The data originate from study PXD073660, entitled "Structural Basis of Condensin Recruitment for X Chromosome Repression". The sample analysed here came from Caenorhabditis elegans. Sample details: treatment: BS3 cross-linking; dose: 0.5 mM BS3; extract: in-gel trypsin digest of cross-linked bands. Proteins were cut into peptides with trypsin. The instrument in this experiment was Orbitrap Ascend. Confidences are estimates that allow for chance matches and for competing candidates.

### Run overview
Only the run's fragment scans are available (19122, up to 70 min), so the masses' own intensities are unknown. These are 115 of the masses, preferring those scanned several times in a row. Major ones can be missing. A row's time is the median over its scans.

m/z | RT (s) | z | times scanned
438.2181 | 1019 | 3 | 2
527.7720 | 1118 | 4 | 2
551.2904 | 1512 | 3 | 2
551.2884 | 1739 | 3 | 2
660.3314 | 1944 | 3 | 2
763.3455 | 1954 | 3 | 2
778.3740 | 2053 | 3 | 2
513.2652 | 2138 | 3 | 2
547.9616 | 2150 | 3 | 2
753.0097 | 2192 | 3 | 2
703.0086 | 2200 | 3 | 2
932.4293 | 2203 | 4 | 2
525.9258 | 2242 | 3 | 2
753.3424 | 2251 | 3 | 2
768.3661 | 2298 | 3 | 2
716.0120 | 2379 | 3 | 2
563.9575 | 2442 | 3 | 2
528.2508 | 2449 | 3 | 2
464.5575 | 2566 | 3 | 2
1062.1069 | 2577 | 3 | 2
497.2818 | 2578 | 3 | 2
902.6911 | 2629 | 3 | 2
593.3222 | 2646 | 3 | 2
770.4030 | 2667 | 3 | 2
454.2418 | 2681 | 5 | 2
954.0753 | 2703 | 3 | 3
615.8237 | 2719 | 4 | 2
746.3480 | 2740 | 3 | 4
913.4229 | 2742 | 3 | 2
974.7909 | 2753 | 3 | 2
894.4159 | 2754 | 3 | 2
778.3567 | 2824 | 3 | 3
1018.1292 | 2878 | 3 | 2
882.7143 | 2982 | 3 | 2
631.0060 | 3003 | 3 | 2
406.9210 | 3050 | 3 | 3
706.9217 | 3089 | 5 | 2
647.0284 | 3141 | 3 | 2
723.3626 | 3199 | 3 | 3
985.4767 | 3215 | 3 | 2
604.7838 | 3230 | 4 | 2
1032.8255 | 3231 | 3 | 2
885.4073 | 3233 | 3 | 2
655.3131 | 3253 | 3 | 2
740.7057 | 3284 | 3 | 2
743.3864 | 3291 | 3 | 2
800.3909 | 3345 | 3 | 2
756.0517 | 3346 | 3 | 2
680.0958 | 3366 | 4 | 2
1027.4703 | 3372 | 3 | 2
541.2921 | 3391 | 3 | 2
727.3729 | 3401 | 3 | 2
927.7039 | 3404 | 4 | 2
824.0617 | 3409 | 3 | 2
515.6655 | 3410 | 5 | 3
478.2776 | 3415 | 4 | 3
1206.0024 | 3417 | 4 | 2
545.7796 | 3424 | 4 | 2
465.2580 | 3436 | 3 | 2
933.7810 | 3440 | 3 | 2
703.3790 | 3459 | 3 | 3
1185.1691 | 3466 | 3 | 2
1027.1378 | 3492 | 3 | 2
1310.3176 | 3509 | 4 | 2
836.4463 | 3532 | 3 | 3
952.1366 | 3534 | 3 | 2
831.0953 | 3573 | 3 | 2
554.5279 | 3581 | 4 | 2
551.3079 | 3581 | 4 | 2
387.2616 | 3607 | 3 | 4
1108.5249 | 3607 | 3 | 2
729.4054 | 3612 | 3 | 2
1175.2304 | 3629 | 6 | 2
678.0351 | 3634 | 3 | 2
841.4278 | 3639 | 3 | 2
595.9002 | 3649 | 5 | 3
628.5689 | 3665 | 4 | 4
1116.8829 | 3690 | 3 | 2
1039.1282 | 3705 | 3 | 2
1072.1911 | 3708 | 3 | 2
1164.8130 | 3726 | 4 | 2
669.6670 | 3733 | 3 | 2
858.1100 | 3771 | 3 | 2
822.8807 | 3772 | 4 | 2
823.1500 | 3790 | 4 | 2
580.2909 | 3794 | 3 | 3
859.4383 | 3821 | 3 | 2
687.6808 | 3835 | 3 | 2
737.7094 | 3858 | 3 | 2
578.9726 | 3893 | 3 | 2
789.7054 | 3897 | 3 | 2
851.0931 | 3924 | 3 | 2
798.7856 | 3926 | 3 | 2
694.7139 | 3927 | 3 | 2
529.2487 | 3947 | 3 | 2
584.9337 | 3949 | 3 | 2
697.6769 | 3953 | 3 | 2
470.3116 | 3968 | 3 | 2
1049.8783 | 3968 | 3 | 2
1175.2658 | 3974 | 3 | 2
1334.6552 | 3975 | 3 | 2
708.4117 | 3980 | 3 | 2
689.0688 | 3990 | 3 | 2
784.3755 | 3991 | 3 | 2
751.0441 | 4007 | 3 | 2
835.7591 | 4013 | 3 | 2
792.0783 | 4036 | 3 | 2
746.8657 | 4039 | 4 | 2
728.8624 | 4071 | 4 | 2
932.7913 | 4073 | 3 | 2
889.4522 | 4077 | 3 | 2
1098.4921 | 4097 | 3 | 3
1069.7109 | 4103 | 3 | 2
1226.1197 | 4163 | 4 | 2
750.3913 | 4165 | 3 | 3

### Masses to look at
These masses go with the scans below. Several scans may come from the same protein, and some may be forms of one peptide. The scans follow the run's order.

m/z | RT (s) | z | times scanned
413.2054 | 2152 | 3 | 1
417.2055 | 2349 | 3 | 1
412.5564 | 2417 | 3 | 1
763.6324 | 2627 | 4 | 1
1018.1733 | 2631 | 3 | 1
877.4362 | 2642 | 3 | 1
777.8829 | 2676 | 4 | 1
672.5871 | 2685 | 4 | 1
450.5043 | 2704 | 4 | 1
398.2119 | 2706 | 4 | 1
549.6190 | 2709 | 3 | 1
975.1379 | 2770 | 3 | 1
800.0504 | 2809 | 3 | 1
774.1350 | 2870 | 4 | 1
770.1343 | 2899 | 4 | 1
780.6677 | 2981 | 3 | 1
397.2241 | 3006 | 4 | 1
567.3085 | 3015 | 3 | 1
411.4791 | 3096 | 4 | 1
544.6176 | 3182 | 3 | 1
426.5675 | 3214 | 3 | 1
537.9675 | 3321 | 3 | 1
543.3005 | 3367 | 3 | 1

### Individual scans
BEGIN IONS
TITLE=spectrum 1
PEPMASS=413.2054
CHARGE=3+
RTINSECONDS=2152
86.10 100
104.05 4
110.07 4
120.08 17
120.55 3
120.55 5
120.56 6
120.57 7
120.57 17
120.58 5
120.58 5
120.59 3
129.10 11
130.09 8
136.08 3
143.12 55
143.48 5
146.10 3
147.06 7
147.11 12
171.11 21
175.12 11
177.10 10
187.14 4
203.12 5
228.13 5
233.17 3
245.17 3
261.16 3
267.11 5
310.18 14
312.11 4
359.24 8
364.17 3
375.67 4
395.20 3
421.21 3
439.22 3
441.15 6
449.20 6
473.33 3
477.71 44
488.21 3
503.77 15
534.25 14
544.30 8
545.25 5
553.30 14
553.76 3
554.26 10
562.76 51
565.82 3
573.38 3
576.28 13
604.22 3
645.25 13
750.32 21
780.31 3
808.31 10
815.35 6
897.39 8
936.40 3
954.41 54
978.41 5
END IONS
Peaks accounted for:
y1 147.11
y2 310.18
y3 439.22
y4 576.28
y5 750.32
y5^2 375.67
y6 897.39
y6^2 449.20
y7 954.41
y7^2 477.71
y8^2 534.25
y9^2 562.76
b2 171.11
y1-H2O 129.10
y1-NH3 130.09
y3-H2O 421.21
y7-H2O 936.40
y9-H2O^2 553.76
a2 143.12
int GIG 228.13
int HE 267.11
int C[Propionamide]H 312.11
int C[Propionamide]HE 441.15
int C[Propionamide]HEY 604.22
immonium L/I 86.10
immonium H 110.07
immonium F 120.08
immonium Y 136.08
Peptide call: IGIGFC[Propionamide]HEYK, high
Protein: Chromosome condensation protein dpy-27 (dpy-27, P48996)

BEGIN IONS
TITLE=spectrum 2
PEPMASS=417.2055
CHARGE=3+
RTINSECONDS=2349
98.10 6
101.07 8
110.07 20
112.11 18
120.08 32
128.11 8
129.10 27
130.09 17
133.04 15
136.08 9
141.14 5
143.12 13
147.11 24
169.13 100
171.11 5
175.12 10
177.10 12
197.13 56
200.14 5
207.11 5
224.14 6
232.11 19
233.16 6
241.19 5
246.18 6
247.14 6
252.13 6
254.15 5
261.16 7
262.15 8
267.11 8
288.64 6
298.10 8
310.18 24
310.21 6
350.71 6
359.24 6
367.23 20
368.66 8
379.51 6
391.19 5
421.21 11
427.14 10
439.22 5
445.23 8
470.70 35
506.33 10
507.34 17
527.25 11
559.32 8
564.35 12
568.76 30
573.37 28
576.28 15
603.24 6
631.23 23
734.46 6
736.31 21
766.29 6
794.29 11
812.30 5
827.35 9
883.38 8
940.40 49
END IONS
Against scan 1, the neutral mass is about 12.00 Da heavier. Recurring here: scan 1's y1, y2, y3 and y4.
Peaks accounted for:
y1 147.11
y2 310.18
y3 439.22
y4 576.28
y4^2 288.64
y5 736.31
y5^2 368.66
y6 883.38
y7 940.40
y7^2 470.70
y8^2 527.25
b2 197.13
b3 310.21
b4 367.23
y1-H2O 129.10
y1-NH3 130.09
y3-H2O 421.21
a1 112.11
a2 169.13
int GI-CO 143.12
int GI 171.11
int HE 267.11
int C[Carbamidomethyl]H 298.10
int C[Carbamidomethyl]HE 427.14
immonium H 110.07
immonium F 120.08
immonium C(cam) 133.04
immonium Y 136.08
Peptide call: [Delta:H(2)C(2)]-IGIGFC[Carbamidomethyl]HEYK, moderate
Protein: Chromosome condensation protein dpy-27 (dpy-27, P48996), if the peptide is right

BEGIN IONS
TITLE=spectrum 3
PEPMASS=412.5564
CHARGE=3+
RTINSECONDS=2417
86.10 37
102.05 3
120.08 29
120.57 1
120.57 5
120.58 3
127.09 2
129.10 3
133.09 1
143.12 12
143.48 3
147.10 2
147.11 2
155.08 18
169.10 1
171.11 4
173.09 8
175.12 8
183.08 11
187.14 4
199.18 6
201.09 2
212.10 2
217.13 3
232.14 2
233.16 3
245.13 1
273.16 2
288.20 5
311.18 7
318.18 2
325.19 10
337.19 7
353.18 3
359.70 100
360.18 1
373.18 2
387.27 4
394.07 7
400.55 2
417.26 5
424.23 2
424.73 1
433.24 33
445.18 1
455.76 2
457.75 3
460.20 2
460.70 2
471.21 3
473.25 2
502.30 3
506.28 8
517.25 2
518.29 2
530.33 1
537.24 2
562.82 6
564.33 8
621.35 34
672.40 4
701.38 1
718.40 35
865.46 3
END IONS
Peaks accounted for:
y1 175.12
y2 232.14
y3 417.26
y4 564.33
y5 621.35
y5^2 311.18
y6 718.40
y6^2 359.70
y7 865.46
y7^2 433.24
y9^2 518.29
b2 201.09
y6-NH3 701.38
b2-H2O 183.08
b4-H2O 353.18
a1 102.05
a2 173.09
int PG-CO 127.09
int GL-CO 143.12
int PG 155.08
int GL 171.11
int FP-CO 217.13
int FP 245.13
int GLF 318.18
immonium L/I 86.10
immonium F 120.08
Peptide call: EAGLFPGFK[Carbamidomethyl]GR, high
Protein: Chromosome condensation protein dpy-27 (dpy-27, P48996)

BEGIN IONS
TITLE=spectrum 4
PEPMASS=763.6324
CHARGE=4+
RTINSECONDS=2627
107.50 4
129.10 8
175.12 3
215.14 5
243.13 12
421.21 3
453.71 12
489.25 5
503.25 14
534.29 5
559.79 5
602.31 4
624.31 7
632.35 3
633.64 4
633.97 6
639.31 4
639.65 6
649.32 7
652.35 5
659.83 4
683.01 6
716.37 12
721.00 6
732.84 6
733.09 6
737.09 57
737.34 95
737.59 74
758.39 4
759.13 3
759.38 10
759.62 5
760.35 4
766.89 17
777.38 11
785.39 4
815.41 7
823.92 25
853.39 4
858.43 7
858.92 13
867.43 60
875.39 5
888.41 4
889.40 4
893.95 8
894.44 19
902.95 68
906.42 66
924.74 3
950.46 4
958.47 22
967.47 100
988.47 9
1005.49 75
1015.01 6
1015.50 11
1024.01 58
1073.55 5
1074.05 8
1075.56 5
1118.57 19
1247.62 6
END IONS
Peaks accounted for:
y9 1075.56
y11^2 652.35
y12^2 716.37
y13^2 766.89
y14^2 823.92
y15^2 867.43
y16^2 902.95
y16^3 602.31
y17^2 967.47
y18^2 1024.01
y18^3 683.01
y19^2 1073.55
b3 421.21
b4 534.29
b5 649.32
b6 777.38
b7 906.42
b7^2 453.71
b8 1005.49
b8^2 503.25
b9 1118.57
b9^2 559.79
b10 1247.62
b10^2 624.31
b11^2 659.83
y1-H2O 129.10
y13-NH3^2 758.39
y14-NH3^2 815.41
y15-H2O^2 858.43
y15-NH3^2 858.92
y16-H2O^2 893.95
y16-NH3^2 894.44
y17-H2O^2 958.47
y18-H2O^2 1015.01
y18-NH3^2 1015.50
b7-H2O 888.41
b7-NH3 889.40
b8-NH3 988.47
precursor-H2O^4 759.13
precursor-NH3^4 759.38
int EL-CO 215.14
int EL 243.13
precursor-NH3^4 13C 759.62
y19^2 13C 1074.05
Peptide call: KYELDQEVIEASNTQEVTYRHQATAK, very high
Protein: Chromosome condensation protein dpy-27 (dpy-27, P48996)

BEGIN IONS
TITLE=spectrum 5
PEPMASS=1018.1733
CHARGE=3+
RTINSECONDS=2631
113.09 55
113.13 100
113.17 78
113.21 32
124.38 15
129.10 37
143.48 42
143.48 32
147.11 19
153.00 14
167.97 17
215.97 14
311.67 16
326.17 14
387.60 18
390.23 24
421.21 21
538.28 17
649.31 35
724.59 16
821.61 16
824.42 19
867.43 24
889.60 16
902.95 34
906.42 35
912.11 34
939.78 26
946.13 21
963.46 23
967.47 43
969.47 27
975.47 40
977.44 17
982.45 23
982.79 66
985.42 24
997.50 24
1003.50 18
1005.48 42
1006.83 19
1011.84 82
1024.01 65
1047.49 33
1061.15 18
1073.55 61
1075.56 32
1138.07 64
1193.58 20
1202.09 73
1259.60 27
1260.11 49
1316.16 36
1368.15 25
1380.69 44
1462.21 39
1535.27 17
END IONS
Peaks accounted for:
y1 147.11
y4 390.23
y9 1075.56
y9^2 538.28
y15^2 867.43
y16^2 902.95
y17^2 967.47
y18^2 1024.01
y19^2 1073.55
y20^2 1138.07
y21^2 1202.09
y22^2 1259.60
y23^2 1316.16
y24^2 1380.69
y25^2 1462.21
b3 421.21
b5 649.31
b7 906.42
b8 1005.48
y1-H2O 129.10
y21-NH3^2 1193.58
precursor-H2O^3 1011.84
Peptide call: KYELDQEVIEASNTQEVTYRHQATAK via the M+1 peak, very high
Protein: Chromosome condensation protein dpy-27 (dpy-27, P48996)

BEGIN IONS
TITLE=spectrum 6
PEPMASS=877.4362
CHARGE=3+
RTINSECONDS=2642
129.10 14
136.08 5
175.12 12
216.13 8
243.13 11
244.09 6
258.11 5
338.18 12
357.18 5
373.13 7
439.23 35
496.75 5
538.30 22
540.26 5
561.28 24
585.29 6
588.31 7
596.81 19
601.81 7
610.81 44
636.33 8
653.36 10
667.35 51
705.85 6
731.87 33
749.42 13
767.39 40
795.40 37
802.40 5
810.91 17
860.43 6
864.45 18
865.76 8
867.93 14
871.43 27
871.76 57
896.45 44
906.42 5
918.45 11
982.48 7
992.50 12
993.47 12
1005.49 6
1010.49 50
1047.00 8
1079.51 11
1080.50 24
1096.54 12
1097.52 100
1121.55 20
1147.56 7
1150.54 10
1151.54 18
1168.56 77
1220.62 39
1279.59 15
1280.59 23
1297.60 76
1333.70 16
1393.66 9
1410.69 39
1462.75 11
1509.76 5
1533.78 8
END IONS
Peaks accounted for:
y1 175.12
y2 338.18
y3 439.23
y4 538.30
y5 667.35
y6 795.40
y7 896.45
y8 1010.49
y9 1097.52
y10 1168.56
y11 1297.60
y12 1410.69
y12^2 705.85
y13 1509.76
b2 216.13
b5 636.33
b6 749.42
b7 864.45
b8 992.50
b8^2 496.75
b9 1121.55
b9^2 561.28
b10 1220.62
b10^2 610.81
b11 1333.70
b12 1462.75
b12^2 731.87
b13 1533.78
b13^2 767.39
b14^2 810.91
b15^2 867.93
b16^2 918.45
b17^2 982.48
b18^2 1047.00
b19^2 1096.54
y8-NH3 993.47
y9-H2O 1079.51
y9-NH3 1080.50
y9-H2O^2 540.26
y10-H2O 1150.54
y10-NH3 1151.54
y11-H2O 1279.59
y11-NH3 1280.59
y12-NH3 1393.66
b10-H2O^2 601.81
b14-NH3^2 802.40
precursor-H2O^3 871.43
precursor-NH3^3 871.76
int EL 243.13
int DQ 244.09
int QE 258.11
int LDQ 357.18
int DQE 373.13
immonium Y 136.08
Peptide call: SKKYELDQEVIEASNTQEVTYR, very high
Protein: Chromosome condensation protein dpy-27 (dpy-27, P48996)

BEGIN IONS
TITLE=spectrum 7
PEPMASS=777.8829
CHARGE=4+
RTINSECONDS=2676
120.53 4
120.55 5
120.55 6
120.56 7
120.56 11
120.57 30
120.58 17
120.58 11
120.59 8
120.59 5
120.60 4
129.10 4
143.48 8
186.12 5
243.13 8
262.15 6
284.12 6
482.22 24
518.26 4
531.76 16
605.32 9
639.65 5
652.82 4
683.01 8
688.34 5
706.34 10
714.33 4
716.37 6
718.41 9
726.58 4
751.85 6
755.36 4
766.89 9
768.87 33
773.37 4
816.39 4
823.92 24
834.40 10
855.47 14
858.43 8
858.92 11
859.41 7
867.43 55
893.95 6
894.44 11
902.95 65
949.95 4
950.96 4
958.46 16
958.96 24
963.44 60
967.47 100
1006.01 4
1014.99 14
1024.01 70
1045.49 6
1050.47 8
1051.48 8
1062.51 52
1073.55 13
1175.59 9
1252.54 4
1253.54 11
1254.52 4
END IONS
Peaks accounted for:
y12^2 716.37
y13^2 766.89
y14^2 823.92
y15^2 867.43
y16^2 902.95
y17^2 967.47
y18^2 1024.01
y18^3 683.01
y19^2 1073.55
b5 706.34
b6 834.40
b7 963.44
b7^2 482.22
b8 1062.51
b8^2 531.76
b9 1175.59
b10^2 652.82
b11^2 688.34
y1-H2O 129.10
y15-H2O^2 858.43
y15-NH3^2 858.92
y16-H2O^2 893.95
y17-H2O^2 958.46
b6-H2O 816.39
b8-NH3 1045.49
int EL 243.13
y17-H2O^2 13C 958.96
Peptide call: K[Carbamidomethyl]YELDQEVIEASNTQEVTYRHQATAK, very low
Protein: Chromosome condensation protein dpy-27 (dpy-27, P48996), if the peptide is right

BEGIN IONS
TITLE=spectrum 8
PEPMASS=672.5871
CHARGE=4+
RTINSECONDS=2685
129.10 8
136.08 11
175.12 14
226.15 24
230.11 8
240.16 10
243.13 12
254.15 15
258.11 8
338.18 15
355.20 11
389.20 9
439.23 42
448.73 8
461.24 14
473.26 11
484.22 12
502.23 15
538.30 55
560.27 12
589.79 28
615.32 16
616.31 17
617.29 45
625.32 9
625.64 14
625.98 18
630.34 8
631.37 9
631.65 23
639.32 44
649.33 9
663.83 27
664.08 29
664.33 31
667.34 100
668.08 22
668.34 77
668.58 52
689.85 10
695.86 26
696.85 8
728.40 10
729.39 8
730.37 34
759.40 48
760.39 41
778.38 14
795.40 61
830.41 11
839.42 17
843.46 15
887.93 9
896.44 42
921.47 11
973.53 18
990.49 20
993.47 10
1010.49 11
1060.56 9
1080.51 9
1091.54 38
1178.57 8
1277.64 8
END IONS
Peaks accounted for:
y1 175.12
y2 338.18
y3 439.23
y4 538.30
y5 667.34
y6 795.40
y7 896.44
y7^2 448.73
y8 1010.49
b7 921.47
b7^2 461.24
b9 1178.57
b9^2 589.79
b10 1277.64
b10^2 639.32
b11^2 695.86
b12^2 760.39
b14^2 839.42
b16^3 631.65
y5-H2O 649.33
y6-NH3 778.38
y6-H2O^2 389.20
y8-NH3 993.47
b14-H2O^2 830.41
b15-NH3^2 887.93
precursor-H2O^4 668.08
int TQ 230.11
int EL 243.13
int QE 258.11
immonium Y 136.08
Peptide call: [Carbamidomethyl]-SKKYELDQEVIEASNTQEVTYR, very low; alternatively SK[Carbamidomethyl]KYELDQEVIEASNTQEVTYR, very low; alternatively SKK[Carbamidomethyl]YELDQEVIEASNTQEVTYR, very low; alternatively SKKYELD[Carbamidomethyl]QEVIEASNTQEVTYR, very low
Too few site-determining ions to place the modification firmly.
Protein: Chromosome condensation protein dpy-27 (dpy-27, P48996), if the peptide is right

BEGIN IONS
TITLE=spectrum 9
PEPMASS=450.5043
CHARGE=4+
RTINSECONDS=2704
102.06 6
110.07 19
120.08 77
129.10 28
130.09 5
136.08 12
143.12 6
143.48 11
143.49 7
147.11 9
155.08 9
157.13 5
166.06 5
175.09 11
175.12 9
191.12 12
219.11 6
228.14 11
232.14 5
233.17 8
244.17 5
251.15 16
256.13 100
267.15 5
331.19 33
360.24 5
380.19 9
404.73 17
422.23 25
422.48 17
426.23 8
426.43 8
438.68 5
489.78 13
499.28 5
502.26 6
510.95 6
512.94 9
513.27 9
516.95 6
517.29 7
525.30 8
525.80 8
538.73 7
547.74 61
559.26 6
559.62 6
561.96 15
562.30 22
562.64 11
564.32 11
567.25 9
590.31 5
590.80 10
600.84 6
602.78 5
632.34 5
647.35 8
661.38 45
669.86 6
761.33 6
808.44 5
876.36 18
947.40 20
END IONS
Peaks accounted for:
y1 175.12
y2 232.14
y3 360.24
y5 564.32
y6 661.38
y6^2 331.19
y7 808.44
y7^2 404.73
y9^2 489.78
y10^2 525.30
y14^3 516.95
y15^3 562.64
y15^4 422.23
b2 251.15
b3 380.19
immonium E 102.06
immonium H 110.07
immonium F 120.08
y15^4 13C 422.48
y14^3 13C 517.29
y10^2 13C 525.80
Peptide call: LHELKEAGLFPGFKGR, very high
Protein: Chromosome condensation protein dpy-27 (dpy-27, P48996)

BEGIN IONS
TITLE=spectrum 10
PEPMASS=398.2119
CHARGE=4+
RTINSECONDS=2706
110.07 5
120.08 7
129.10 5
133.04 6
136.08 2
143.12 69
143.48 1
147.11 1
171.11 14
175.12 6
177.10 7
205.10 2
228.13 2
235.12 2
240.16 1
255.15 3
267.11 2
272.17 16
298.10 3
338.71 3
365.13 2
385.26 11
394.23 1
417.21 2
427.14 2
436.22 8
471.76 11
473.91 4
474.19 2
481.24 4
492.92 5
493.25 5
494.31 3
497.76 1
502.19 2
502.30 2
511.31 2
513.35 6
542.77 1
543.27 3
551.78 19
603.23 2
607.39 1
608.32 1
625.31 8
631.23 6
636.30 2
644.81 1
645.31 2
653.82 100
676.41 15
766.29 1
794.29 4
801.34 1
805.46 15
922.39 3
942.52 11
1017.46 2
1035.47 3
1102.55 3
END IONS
Against scan 1, the neutral mass is about 352.22 Da heavier. The peaks in common include scan 1's b2. Shifted by that mass, divided by the ion's charge: that scan's y5 to 1102.55 (y8 here), y5^2 to 551.78 (y8^2 here), y6^2 to 625.31 (y9^2 here), y7^2 to 653.82 (y10^2 here).
Peaks accounted for:
y1 175.12
y2 272.17
y3 385.26
y4 513.35
y5 676.41
y5^2 338.71
y6 805.46
y7 942.52
y7^2 471.76
y8 1102.55
y8^2 551.78
y9^2 625.31
y9^3 417.21
y10^2 653.82
y10^3 436.22
y11^3 473.91
y12^3 492.92
b2 171.11
y2-NH3 255.15
y6-H2O^2 394.23
y8-H2O^2 542.77
y8-NH3^2 543.27
y10-H2O^2 644.81
y10-NH3^2 645.31
a2 143.12
int GF-CO 177.10
int GF 205.10
int GIG 228.13
int HE 267.11
int C[Carbamidomethyl]H 298.10
int GFC[Carbamidomethyl] 365.13
int C[Carbamidomethyl]HE 427.14
int GFC[Carbamidomethyl]H 502.19
int YKLP 502.30
immonium H 110.07
immonium F 120.08
immonium C(cam) 133.04
immonium Y 136.08
y12^3 13C 493.25
Peptide call: IGIGFC[Carbamidomethyl]HEYKLPR, very high
Protein: Chromosome condensation protein dpy-27 (dpy-27, P48996)

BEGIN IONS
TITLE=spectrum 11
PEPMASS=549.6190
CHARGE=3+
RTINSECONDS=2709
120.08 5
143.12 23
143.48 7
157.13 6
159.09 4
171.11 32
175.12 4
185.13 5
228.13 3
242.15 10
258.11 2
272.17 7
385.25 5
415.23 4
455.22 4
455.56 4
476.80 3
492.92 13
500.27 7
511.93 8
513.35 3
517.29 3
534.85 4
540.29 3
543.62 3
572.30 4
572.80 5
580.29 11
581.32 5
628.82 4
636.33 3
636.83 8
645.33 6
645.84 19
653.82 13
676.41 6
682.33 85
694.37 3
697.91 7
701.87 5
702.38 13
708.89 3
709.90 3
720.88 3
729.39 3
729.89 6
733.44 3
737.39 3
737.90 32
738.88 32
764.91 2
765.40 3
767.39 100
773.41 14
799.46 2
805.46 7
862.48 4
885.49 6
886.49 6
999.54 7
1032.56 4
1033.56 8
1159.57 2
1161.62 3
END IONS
Compared with scan 10, this peptide measures about 57.02 Da heavier. Shared peaks include scan 10's b2, y1, y2, y3, y4, y5 and y6. Moved by the same mass, divided by the ion's charge: that scan's y7 to 999.54, y7^2 to 500.27, y8 to 1159.57, y8^2 to 580.29, y9^2 to 653.82.
Peaks accounted for:
y1 175.12
y2 272.17
y3 385.25
y4 513.35
y5 676.41
y6 805.46
y7 999.54
y7^2 500.27
y8 1159.57
y8^2 580.29
y9^2 653.82
y10^2 682.33
y10^3 455.22
y11^2 738.88
y11^3 492.92
y12^2 767.39
y12^3 511.93
b2 171.11
a2 143.12
precursor-H2O^3 543.62
int GIG 228.13
immonium F 120.08
y10^3 13C 455.56
Peptide call: IGIGFC[Carbamidomethyl]H[Carbamidomethyl]EYKLPR, low; alternatively IGIGFC[Carbamidomethyl]HE[Carbamidomethyl]YKLPR, very low
Too few site-determining ions to place the modification firmly.
Protein: Chromosome condensation protein dpy-27 (dpy-27, P48996), if the peptide is right

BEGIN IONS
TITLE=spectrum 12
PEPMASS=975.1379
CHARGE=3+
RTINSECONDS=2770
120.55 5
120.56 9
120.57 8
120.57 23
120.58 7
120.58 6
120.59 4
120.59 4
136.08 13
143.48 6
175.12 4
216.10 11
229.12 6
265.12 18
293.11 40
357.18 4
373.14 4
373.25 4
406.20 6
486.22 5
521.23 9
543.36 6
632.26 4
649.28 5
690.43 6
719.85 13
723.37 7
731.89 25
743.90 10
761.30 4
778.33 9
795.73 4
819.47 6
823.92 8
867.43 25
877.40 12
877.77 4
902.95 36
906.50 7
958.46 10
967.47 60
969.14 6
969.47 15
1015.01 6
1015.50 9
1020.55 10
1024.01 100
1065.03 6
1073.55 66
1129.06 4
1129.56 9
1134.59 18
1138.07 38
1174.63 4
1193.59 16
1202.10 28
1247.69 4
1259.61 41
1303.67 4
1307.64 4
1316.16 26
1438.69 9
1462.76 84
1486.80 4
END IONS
Against scan 4, the neutral mass is about 128.11 Da lighter. Shared peaks include scan 4's y14^2, y15^2, y16^2, y17^2, y18^2 and y19^2. Moved by the same mass: that scan's b5 to 521.23 (b4 here), b6 to 649.28 (b5 here), b7 to 778.33 (b6 here), b8 to 877.40 (b7 here).
Peaks accounted for:
y10 1174.63
y11 1303.67
y14^2 823.92
y15^2 867.43
y16^2 902.95
y17^2 967.47
y18^2 1024.01
y19^2 1073.55
y20^2 1138.07
y21^2 1202.10
y22^2 1259.61
y23^2 1316.16
y23^3 877.77
b2 293.11
b3 406.20
b4 521.23
b5 649.28
b6 778.33
b7 877.40
y17-H2O^2 958.46
y18-H2O^2 1015.01
y18-NH3^2 1015.50
y19-NH3^2 1065.03
y20-H2O^2 1129.06
y20-NH3^2 1129.56
y21-NH3^2 1193.59
y23-NH3^2 1307.64
b5-NH3 632.26
b6-NH3 761.30
a2 265.12
precursor-H2O^3 969.14
precursor-NH3^3 969.47
int NT 216.10
int LD 229.12
int LDQ 357.18
int DQE 373.14
int ELDQ 486.22
immonium Y 136.08
Peptide call: YELDQEVIEASNTQEVTYRHQATAK, very high
Protein: Chromosome condensation protein dpy-27 (dpy-27, P48996)

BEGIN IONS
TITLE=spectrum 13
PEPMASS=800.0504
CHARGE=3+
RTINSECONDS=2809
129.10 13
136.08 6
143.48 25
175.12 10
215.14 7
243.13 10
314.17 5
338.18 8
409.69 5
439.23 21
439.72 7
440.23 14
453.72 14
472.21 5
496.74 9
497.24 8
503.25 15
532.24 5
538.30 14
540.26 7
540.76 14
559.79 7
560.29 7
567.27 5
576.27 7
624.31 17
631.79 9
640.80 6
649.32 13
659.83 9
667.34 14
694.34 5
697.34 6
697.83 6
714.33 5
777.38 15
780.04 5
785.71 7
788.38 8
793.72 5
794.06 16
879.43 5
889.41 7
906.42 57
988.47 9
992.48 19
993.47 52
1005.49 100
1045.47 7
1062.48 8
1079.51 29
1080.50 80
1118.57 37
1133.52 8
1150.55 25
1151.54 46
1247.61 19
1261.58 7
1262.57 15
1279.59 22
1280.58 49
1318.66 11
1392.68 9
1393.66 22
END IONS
Against scan 6, this peptide measures about 232.16 Da lighter. Recurring here: that scan's y1, y2, y3, y4 and y5.
Peaks accounted for:
y1 175.12
y2 338.18
y3 439.23
y4 538.30
y5 667.34
y7 879.43
y8 993.47
y8^2 497.24
y9 1080.50
y9^2 540.76
y10 1151.54
y10^2 576.27
y11 1280.58
y11^2 640.80
y12 1393.66
y12^2 697.34
b5 649.32
b6 777.38
b7 906.42
b7^2 453.72
b8 1005.49
b8^2 503.25
b9 1118.57
b9^2 559.79
b10 1247.61
b10^2 624.31
b11 1318.66
b11^2 659.83
y9-H2O 1062.48
y9-NH3^2 532.24
y10-H2O 1133.52
y10-H2O^2 567.27
y11-H2O 1262.57
y11-H2O^2 631.79
b7-NH3 889.41
b8-NH3 988.47
b12-H2O^2 694.34
precursor-H2O^3 794.06
int EL-CO 215.14
int EL 243.13
int IEA 314.17
int DQEV 472.21
immonium Y 136.08
b9^2 13C 560.29
y12^2 13C 697.83
Peptide call: KYELDQEVIEASNTQ[Ammonia-loss]EVTYR, low; alternatively KYELDQEVIEASN[Ammonia-loss]TQEVTYR, very low
Too few site-determining ions to place the modification firmly.
Protein: Chromosome condensation protein dpy-27 (dpy-27, P48996), if the peptide is right

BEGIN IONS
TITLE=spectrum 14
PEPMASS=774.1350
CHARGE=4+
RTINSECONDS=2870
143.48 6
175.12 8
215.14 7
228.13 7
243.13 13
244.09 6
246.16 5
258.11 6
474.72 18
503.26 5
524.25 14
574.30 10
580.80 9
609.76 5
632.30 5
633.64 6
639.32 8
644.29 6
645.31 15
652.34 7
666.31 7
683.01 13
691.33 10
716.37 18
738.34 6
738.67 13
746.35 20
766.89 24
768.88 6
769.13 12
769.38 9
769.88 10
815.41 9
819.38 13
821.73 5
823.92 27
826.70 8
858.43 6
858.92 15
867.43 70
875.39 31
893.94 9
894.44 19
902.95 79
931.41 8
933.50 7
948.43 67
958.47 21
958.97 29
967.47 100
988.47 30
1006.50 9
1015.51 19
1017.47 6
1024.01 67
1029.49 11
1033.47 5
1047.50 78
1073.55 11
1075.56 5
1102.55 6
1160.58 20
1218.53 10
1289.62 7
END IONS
Peaks accounted for: no assignments
Peptide call: no confident match

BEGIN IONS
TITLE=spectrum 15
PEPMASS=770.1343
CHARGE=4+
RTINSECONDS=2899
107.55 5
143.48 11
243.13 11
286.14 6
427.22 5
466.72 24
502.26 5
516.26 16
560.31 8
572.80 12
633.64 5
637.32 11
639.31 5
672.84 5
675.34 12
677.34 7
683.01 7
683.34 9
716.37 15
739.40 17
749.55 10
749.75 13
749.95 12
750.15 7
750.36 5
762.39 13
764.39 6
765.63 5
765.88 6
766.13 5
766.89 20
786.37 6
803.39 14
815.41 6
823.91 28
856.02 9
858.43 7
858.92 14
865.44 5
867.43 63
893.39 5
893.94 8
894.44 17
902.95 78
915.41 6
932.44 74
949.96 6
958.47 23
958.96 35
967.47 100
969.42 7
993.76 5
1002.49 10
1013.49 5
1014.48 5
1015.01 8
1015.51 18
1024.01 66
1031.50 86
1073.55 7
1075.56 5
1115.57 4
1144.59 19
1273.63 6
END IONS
Peaks accounted for: no assignments
Peptide call: unassigned

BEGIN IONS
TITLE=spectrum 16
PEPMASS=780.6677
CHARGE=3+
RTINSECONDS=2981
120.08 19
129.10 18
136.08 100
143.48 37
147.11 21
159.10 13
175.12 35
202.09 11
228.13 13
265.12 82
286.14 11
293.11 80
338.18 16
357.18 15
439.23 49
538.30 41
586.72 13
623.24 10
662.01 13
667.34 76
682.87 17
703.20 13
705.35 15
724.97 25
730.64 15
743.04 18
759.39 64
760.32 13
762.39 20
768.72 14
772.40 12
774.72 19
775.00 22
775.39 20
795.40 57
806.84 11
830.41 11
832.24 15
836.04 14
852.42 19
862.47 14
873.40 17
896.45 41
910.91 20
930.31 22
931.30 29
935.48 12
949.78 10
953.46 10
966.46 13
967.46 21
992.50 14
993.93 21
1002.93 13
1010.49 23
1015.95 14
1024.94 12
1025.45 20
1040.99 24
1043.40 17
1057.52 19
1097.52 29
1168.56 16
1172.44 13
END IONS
Relative to scan 6, this peptide measures about 290.31 Da lighter. The peaks in common include that scan's y3, y4, y5, y6, y7, y8, y9 and y10. Shifted by that mass: scan 6's b10 to 930.31 (b7 here), b11 to 1043.40 (b8 here), b12 to 1172.44 (b9 here).
Peaks accounted for:
y1 175.12
y2 338.18
y3 439.23
y4 538.30
y5 667.34
y6 795.40
y7 896.45
y8 1010.49
y9 1097.52
y10 1168.56
b2 293.11
b7 930.31
b8 1043.40
b9 1172.44
a2 265.12
precursor-NH3^3 775.00
int LDQ 357.18
immonium Y 136.08
Peptide call: YELDQEVIEASNTQEVTYR, carrying an iron(III) ion in place of three protons (+52.911 Da) at an undetermined site, high
Protein: Chromosome condensation protein dpy-27 (dpy-27, P48996)

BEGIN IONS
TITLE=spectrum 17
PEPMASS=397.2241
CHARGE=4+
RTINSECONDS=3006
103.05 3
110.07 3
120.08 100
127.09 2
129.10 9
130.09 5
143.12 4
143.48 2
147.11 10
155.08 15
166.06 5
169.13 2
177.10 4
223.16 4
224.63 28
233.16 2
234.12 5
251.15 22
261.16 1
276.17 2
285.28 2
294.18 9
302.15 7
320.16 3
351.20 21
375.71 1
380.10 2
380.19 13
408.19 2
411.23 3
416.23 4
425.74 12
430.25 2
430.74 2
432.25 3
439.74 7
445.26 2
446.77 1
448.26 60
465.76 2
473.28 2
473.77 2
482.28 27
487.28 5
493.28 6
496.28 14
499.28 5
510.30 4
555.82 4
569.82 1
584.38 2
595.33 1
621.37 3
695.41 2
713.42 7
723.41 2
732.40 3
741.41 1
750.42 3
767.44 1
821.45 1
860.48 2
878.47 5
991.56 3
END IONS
Compared with scan 9, the neutral mass is about 213.12 Da lighter. The peaks in common include scan 9's b2 and b3. Moved by the same mass, divided by the ion's charge: that scan's y3 to 147.11 (y1 here), y5 to 351.20 (y3 here), y6 to 448.26 (y4 here), y6^2 to 224.63 (y4^2 here), y7 to 595.33 (y5 here).
Peaks accounted for:
y1 147.11
y2 294.18
y3 351.20
y4 448.26
y4^2 224.63
y5 595.33
b2 251.15
b3 380.19
b4 493.28
b5 621.37
b6 750.42
b6^2 375.71
b7 821.45
b7^2 411.23
b8 878.47
b8^2 439.74
b9 991.56
b9^2 496.28
b10^2 569.82
y1-H2O 129.10
y1-NH3 130.09
y2-H2O 276.17
y4-H2O 430.25
b6-H2O 732.40
b8-H2O^2 430.74
b9-H2O^2 487.28
a2 223.16
int PG-CO 127.09
int PG 155.08
int LF-CO 233.16
int LF 261.16
int FPG 302.15
immonium H 110.07
immonium F 120.08
Peptide call: LHELKEAGLFPGFK, very high
Protein: Chromosome condensation protein dpy-27 (dpy-27, P48996)

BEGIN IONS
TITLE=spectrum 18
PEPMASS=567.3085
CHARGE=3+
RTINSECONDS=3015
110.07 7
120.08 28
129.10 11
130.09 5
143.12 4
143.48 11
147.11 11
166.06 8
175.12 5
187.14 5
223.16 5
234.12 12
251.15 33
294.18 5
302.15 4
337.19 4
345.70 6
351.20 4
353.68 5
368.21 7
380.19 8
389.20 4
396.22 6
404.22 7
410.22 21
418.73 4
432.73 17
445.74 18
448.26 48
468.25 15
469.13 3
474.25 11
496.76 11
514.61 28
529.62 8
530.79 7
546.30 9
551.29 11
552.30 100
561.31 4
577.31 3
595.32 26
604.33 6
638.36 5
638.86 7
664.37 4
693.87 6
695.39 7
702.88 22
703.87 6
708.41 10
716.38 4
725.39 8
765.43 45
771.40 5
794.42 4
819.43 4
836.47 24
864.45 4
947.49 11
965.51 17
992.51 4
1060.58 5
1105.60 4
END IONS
Compared with scan 17, this peptide measures about 114.04 Da heavier. Shared peaks include scan 17's b2, b3, y1, y2, y3, y4 and y5. Moved by the same mass, divided by the ion's charge: that scan's b6 to 864.45, b6^2 to 432.73, b7^2 to 468.25, b8 to 992.51, b8^2 to 496.76.
Peaks accounted for:
y1 147.11
y2 294.18
y3 351.20
y4 448.26
y5 595.32
y6 708.41
y7 765.43
y8 836.47
y8^2 418.73
y9 965.51
y10^2 604.33
y12^2 725.39
y13^3 529.62
b2 251.15
b3 380.19
b5^2 368.21
b6 864.45
b6^2 432.73
b7^2 468.25
b8 992.51
b8^2 496.76
b9 1105.60
b12^2 703.87
y1-H2O 129.10
y1-NH3 130.09
y8-NH3 819.43
y8-NH3^2 410.22
y9-H2O 947.49
y9-H2O^2 474.25
y12-H2O^2 716.38
a2 223.16
precursor-H2O^3 561.31
int FPG 302.15
immonium H 110.07
immonium F 120.08
Peptide call: LHELK[Glutaryl]EAGLFPGFK, high
Protein: Chromosome condensation protein dpy-27 (dpy-27, P48996)

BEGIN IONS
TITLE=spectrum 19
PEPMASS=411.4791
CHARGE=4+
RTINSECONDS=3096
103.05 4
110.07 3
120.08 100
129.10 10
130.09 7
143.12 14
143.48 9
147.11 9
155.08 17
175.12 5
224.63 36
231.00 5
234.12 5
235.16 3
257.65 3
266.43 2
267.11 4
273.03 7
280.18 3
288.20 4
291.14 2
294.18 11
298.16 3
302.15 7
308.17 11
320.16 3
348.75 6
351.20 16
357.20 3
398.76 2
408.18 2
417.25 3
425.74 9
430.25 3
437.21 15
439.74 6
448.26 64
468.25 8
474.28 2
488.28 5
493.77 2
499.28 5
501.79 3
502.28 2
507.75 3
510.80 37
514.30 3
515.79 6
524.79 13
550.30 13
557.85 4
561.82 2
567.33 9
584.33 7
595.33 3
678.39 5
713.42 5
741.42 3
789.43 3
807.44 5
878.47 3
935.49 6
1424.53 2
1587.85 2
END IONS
Against scan 17, this peptide measures about 57.02 Da heavier. Recurring here: scan 17's y1, y2, y3, y4, y4^2 and y5. Shifted by that mass: that scan's b2 to 308.17, b3 to 437.21, b4 to 550.30, b5 to 678.39, b6 to 807.44.
Peaks accounted for:
y1 147.11
y2 294.18
y3 351.20
y4 448.26
y4^2 224.63
y5 595.33
y5^2 298.16
b2 308.17
b3 437.21
b4 550.30
b5 678.39
b6 807.44
b7 878.47
b7^2 439.74
b8 935.49
b8^2 468.25
b9^2 524.79
y1-H2O 129.10
y1-NH3 130.09
y4-H2O 430.25
b6-H2O 789.43
b9-H2O^2 515.79
a1 143.12
a2 280.18
int PG 155.08
int HE 267.11
int FPG 302.15
immonium H 110.07
immonium F 120.08
Peptide call: [Carbamidomethyl]-LHELKEAGLFPGFK, low; alternatively LH[Carbamidomethyl]ELKEAGLFPGFK, very low
Too few site-determining ions to place the modification firmly.
Protein: Chromosome condensation protein dpy-27 (dpy-27, P48996), if the peptide is right

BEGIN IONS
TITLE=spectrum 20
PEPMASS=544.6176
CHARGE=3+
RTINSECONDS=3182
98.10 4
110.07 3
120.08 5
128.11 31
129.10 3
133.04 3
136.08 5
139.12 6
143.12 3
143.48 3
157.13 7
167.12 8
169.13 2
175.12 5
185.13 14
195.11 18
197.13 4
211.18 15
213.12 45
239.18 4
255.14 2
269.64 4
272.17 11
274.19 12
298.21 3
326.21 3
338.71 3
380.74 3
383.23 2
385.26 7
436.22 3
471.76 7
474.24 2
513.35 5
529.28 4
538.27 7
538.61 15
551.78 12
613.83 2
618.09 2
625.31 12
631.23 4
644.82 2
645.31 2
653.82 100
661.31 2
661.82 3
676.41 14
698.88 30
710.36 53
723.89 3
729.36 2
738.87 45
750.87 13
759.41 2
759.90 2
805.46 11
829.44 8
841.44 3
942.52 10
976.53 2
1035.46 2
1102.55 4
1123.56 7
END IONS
Relative to scan 10, this peptide measures about 42.01 Da heavier. Recurring here: scan 10's y6, y7, y7^2, y8, y8^2, y9^2, y10^2 and y10^3. Moved by the same mass: scan 10's b2 to 213.12.
Peaks accounted for:
y1 175.12
y2 272.17
y3 385.26
y4 513.35
y5 676.41
y5^2 338.71
y6 805.46
y7 942.52
y7^2 471.76
y8 1102.55
y8^2 551.78
y9^2 625.31
y10^2 653.82
y10^3 436.22
y11^2 710.36
y12^2 738.87
b2 213.12
b3 326.21
b4 383.23
y2-NH3 255.14
y10-H2O^2 644.82
y10-NH3^2 645.31
b2-H2O 195.11
a1 128.11
a2 185.13
a3 298.21
precursor-H2O^3 538.61
immonium H 110.07
immonium F 120.08
immonium C(cam) 133.04
immonium Y 136.08
Peptide call: [Acetyl]-IGIGFC[Carbamidomethyl]HEYKLPR, high
Protein: Chromosome condensation protein dpy-27 (dpy-27, P48996)

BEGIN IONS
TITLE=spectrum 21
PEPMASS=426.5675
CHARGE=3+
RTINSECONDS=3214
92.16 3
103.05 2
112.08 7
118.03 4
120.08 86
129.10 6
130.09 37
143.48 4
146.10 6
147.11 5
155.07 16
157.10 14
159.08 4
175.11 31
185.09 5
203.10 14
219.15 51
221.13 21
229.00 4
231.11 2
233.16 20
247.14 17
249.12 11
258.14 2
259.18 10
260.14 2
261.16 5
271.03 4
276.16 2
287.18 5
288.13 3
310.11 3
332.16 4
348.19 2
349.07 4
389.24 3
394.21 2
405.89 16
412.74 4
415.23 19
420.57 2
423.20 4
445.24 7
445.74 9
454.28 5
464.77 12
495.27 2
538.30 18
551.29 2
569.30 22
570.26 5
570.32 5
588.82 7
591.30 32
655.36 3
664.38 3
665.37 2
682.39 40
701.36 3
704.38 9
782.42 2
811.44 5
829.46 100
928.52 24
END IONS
Peaks accounted for:
y1 147.11
y3 454.28
y4 569.30
y5 682.39
y6 829.46
y6^2 415.23
y7 928.52
y7^2 464.77
y8^2 538.30
y9^2 588.82
b2 203.10
y1-H2O 129.10
y1-NH3 130.09
y4-H2O 551.29
y5-H2O 664.38
y5-NH3 665.37
y6-H2O 811.44
b2-H2O 185.09
b3-H2O 332.16
a2 175.11
precursor-H2O^3 420.57
int FV-CO 219.15
int TF-CO 221.13
int TF-H2O 231.11
int FL-CO 233.16
int FV 247.14
int TF 249.12
int FL 261.16
int DH[Carbamidomethyl] 310.11
int TFV 348.19
int FVF 394.21
int LDH[Carbamidomethyl] 423.20
immonium F 120.08
Peptide call: TTFVFLDH[Carbamidomethyl]LK, moderate
Protein: Chromosome condensation protein dpy-27 (dpy-27, P48996), if the peptide is right

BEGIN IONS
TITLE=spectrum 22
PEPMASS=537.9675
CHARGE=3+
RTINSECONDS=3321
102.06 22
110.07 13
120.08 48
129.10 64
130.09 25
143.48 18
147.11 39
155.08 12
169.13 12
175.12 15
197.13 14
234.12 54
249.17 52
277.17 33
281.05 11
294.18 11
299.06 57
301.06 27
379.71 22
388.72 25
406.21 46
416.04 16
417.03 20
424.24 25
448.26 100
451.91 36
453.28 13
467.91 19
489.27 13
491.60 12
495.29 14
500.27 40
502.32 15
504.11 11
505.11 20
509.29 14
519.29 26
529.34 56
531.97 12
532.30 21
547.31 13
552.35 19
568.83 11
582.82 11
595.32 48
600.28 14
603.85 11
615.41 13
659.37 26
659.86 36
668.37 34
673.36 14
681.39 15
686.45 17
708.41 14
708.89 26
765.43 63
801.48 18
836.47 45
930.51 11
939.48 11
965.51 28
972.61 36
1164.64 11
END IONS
Against scan 17, this peptide measures about 26.01 Da heavier. Recurring here: that scan's y1, y2, y4 and y5. Shifted by that mass, divided by the ion's charge: that scan's b2 to 277.17, b3 to 406.21, b4 to 519.29, b6^2 to 388.72, b7^2 to 424.24.
Peaks accounted for:
y1 147.11
y2 294.18
y4 448.26
y5 595.32
y6 708.41
y7 765.43
y8 836.47
y9 965.51
y10^2 547.31
y11^2 603.85
y12^2 668.37
y13^3 491.60
b2 277.17
b3 406.21
b4 519.29
b6^2 388.72
b7^2 424.24
b9^2 509.29
b10 1164.64
b10^2 582.82
b12^2 659.86
y1-H2O 129.10
y1-NH3 130.09
y12-H2O^2 659.37
b6-H2O^2 379.71
a2 249.17
precursor-H2O^3 531.97
int PG 155.08
int ELKE 500.27
immonium E 102.06
immonium H 110.07
immonium F 120.08
precursor-H2O^3 13C 532.30
Peptide call: [Delta:H(2)C(2)]-LHELKEAGLFPGFK, high
Protein: Chromosome condensation protein dpy-27 (dpy-27, P48996)

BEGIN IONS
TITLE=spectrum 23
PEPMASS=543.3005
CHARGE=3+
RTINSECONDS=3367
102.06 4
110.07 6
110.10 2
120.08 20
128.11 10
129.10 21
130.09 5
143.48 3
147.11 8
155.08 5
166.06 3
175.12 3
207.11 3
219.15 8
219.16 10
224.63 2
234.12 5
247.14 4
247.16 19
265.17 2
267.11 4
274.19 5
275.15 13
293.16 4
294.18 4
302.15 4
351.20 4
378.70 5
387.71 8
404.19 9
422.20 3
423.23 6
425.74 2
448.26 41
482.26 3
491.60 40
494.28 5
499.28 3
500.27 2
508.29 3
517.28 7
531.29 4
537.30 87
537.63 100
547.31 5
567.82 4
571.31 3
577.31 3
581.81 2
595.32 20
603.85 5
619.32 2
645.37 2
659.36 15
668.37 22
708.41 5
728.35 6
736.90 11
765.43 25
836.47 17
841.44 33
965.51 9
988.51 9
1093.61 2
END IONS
Relative to scan 17, this peptide measures about 42.01 Da heavier. Shared peaks include scan 17's y1, y2, y3, y4, y4^2 and y5. Moved by the same mass: that scan's b2 to 293.16, b3 to 422.20.
Peaks accounted for:
y1 147.11
y2 294.18
y3 351.20
y4 448.26
y4^2 224.63
y5 595.32
y6 708.41
y7 765.43
y8 836.47
y9 965.51
y10 1093.61
y10^2 547.31
y11^2 603.85
y12^2 668.37
y13^2 736.90
y13^3 491.60
b2 293.16
b3 422.20
y1-H2O 129.10
y1-NH3 130.09
y12-H2O^2 659.36
b2-H2O 275.15
b3-H2O 404.19
b5-H2O 645.37
b6-H2O^2 387.71
b7-H2O^2 423.23
b9-H2O^2 508.29
b10-H2O^2 581.81
a1 128.11
a2 265.17
precursor-H2O^3 537.30
int PG 155.08
int HE 267.11
int FPG 302.15
int ELKE 500.27
immonium E 102.06
immonium H 110.07
immonium F 120.08
precursor-H2O^3 13C 537.63
Peptide call: [Acetyl]-LHELKEAGLFPGFK, high
Protein: Chromosome condensation protein dpy-27 (dpy-27, P48996)

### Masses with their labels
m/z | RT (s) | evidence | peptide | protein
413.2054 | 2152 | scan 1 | IGIGFC[Propionamide]HEYK | dpy-27
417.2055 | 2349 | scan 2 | [Delta:H(2)C(2)]-IGIGFC[Carbamidomethyl]HEYK (uncertain) | dpy-27, if the peptide is right
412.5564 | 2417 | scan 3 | EAGLFPGFK[Carbamidomethyl]GR | dpy-27
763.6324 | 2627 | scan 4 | KYELDQEVIEASNTQEVTYRHQATAK | dpy-27
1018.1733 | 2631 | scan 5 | KYELDQEVIEASNTQEVTYRHQATAK via the M+1 peak | dpy-27
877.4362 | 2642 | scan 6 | SKKYELDQEVIEASNTQEVTYR | dpy-27
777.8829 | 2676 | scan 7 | K[Carbamidomethyl]YELDQEVIEASNTQEVTYRHQATAK (only a guess) | dpy-27, if the peptide is right
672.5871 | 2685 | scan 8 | [Carbamidomethyl]-SKKYELDQEVIEASNTQEVTYR (only a guess) | dpy-27, if the peptide is right
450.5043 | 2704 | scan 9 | LHELKEAGLFPGFKGR | dpy-27
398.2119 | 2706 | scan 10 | IGIGFC[Carbamidomethyl]HEYKLPR | dpy-27
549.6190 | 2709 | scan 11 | IGIGFC[Carbamidomethyl]H[Carbamidomethyl]EYKLPR (uncertain) | dpy-27, if the peptide is right
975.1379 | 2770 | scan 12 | YELDQEVIEASNTQEVTYRHQATAK | dpy-27
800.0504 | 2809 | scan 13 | KYELDQEVIEASNTQ[Ammonia-loss]EVTYR (uncertain) | dpy-27, if the peptide is right
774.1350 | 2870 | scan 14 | unknown | -
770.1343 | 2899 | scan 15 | unknown | -
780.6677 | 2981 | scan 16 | YELDQEVIEASNTQEVTYR, carrying an iron(III) ion in place of three protons (+52.911 Da) at an undetermined site | dpy-27
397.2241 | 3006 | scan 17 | LHELKEAGLFPGFK | dpy-27
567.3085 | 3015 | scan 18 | LHELK[Glutaryl]EAGLFPGFK | dpy-27
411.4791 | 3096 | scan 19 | [Carbamidomethyl]-LHELKEAGLFPGFK (uncertain) | dpy-27, if the peptide is right
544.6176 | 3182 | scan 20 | [Acetyl]-IGIGFC[Carbamidomethyl]HEYKLPR | dpy-27
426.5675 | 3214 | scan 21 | TTFVFLDH[Carbamidomethyl]LK (uncertain) | dpy-27, if the peptide is right
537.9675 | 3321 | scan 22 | [Delta:H(2)C(2)]-LHELKEAGLFPGFK | dpy-27
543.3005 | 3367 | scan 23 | [Acetyl]-LHELKEAGLFPGFK | dpy-27

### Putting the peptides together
- Scans 1, 3, 4, 5, 6, 9, 10, 12, 16, 17, 18, 20, 22 and 23: 9 peptides of Chromosome condensation protein dpy-27 (dpy-27, P48996). These scans cover residues 583-626 and 662-674 of its 1469 residues. Scans 2, 7, 8, 11, 13, 19 and 21 may belong here too.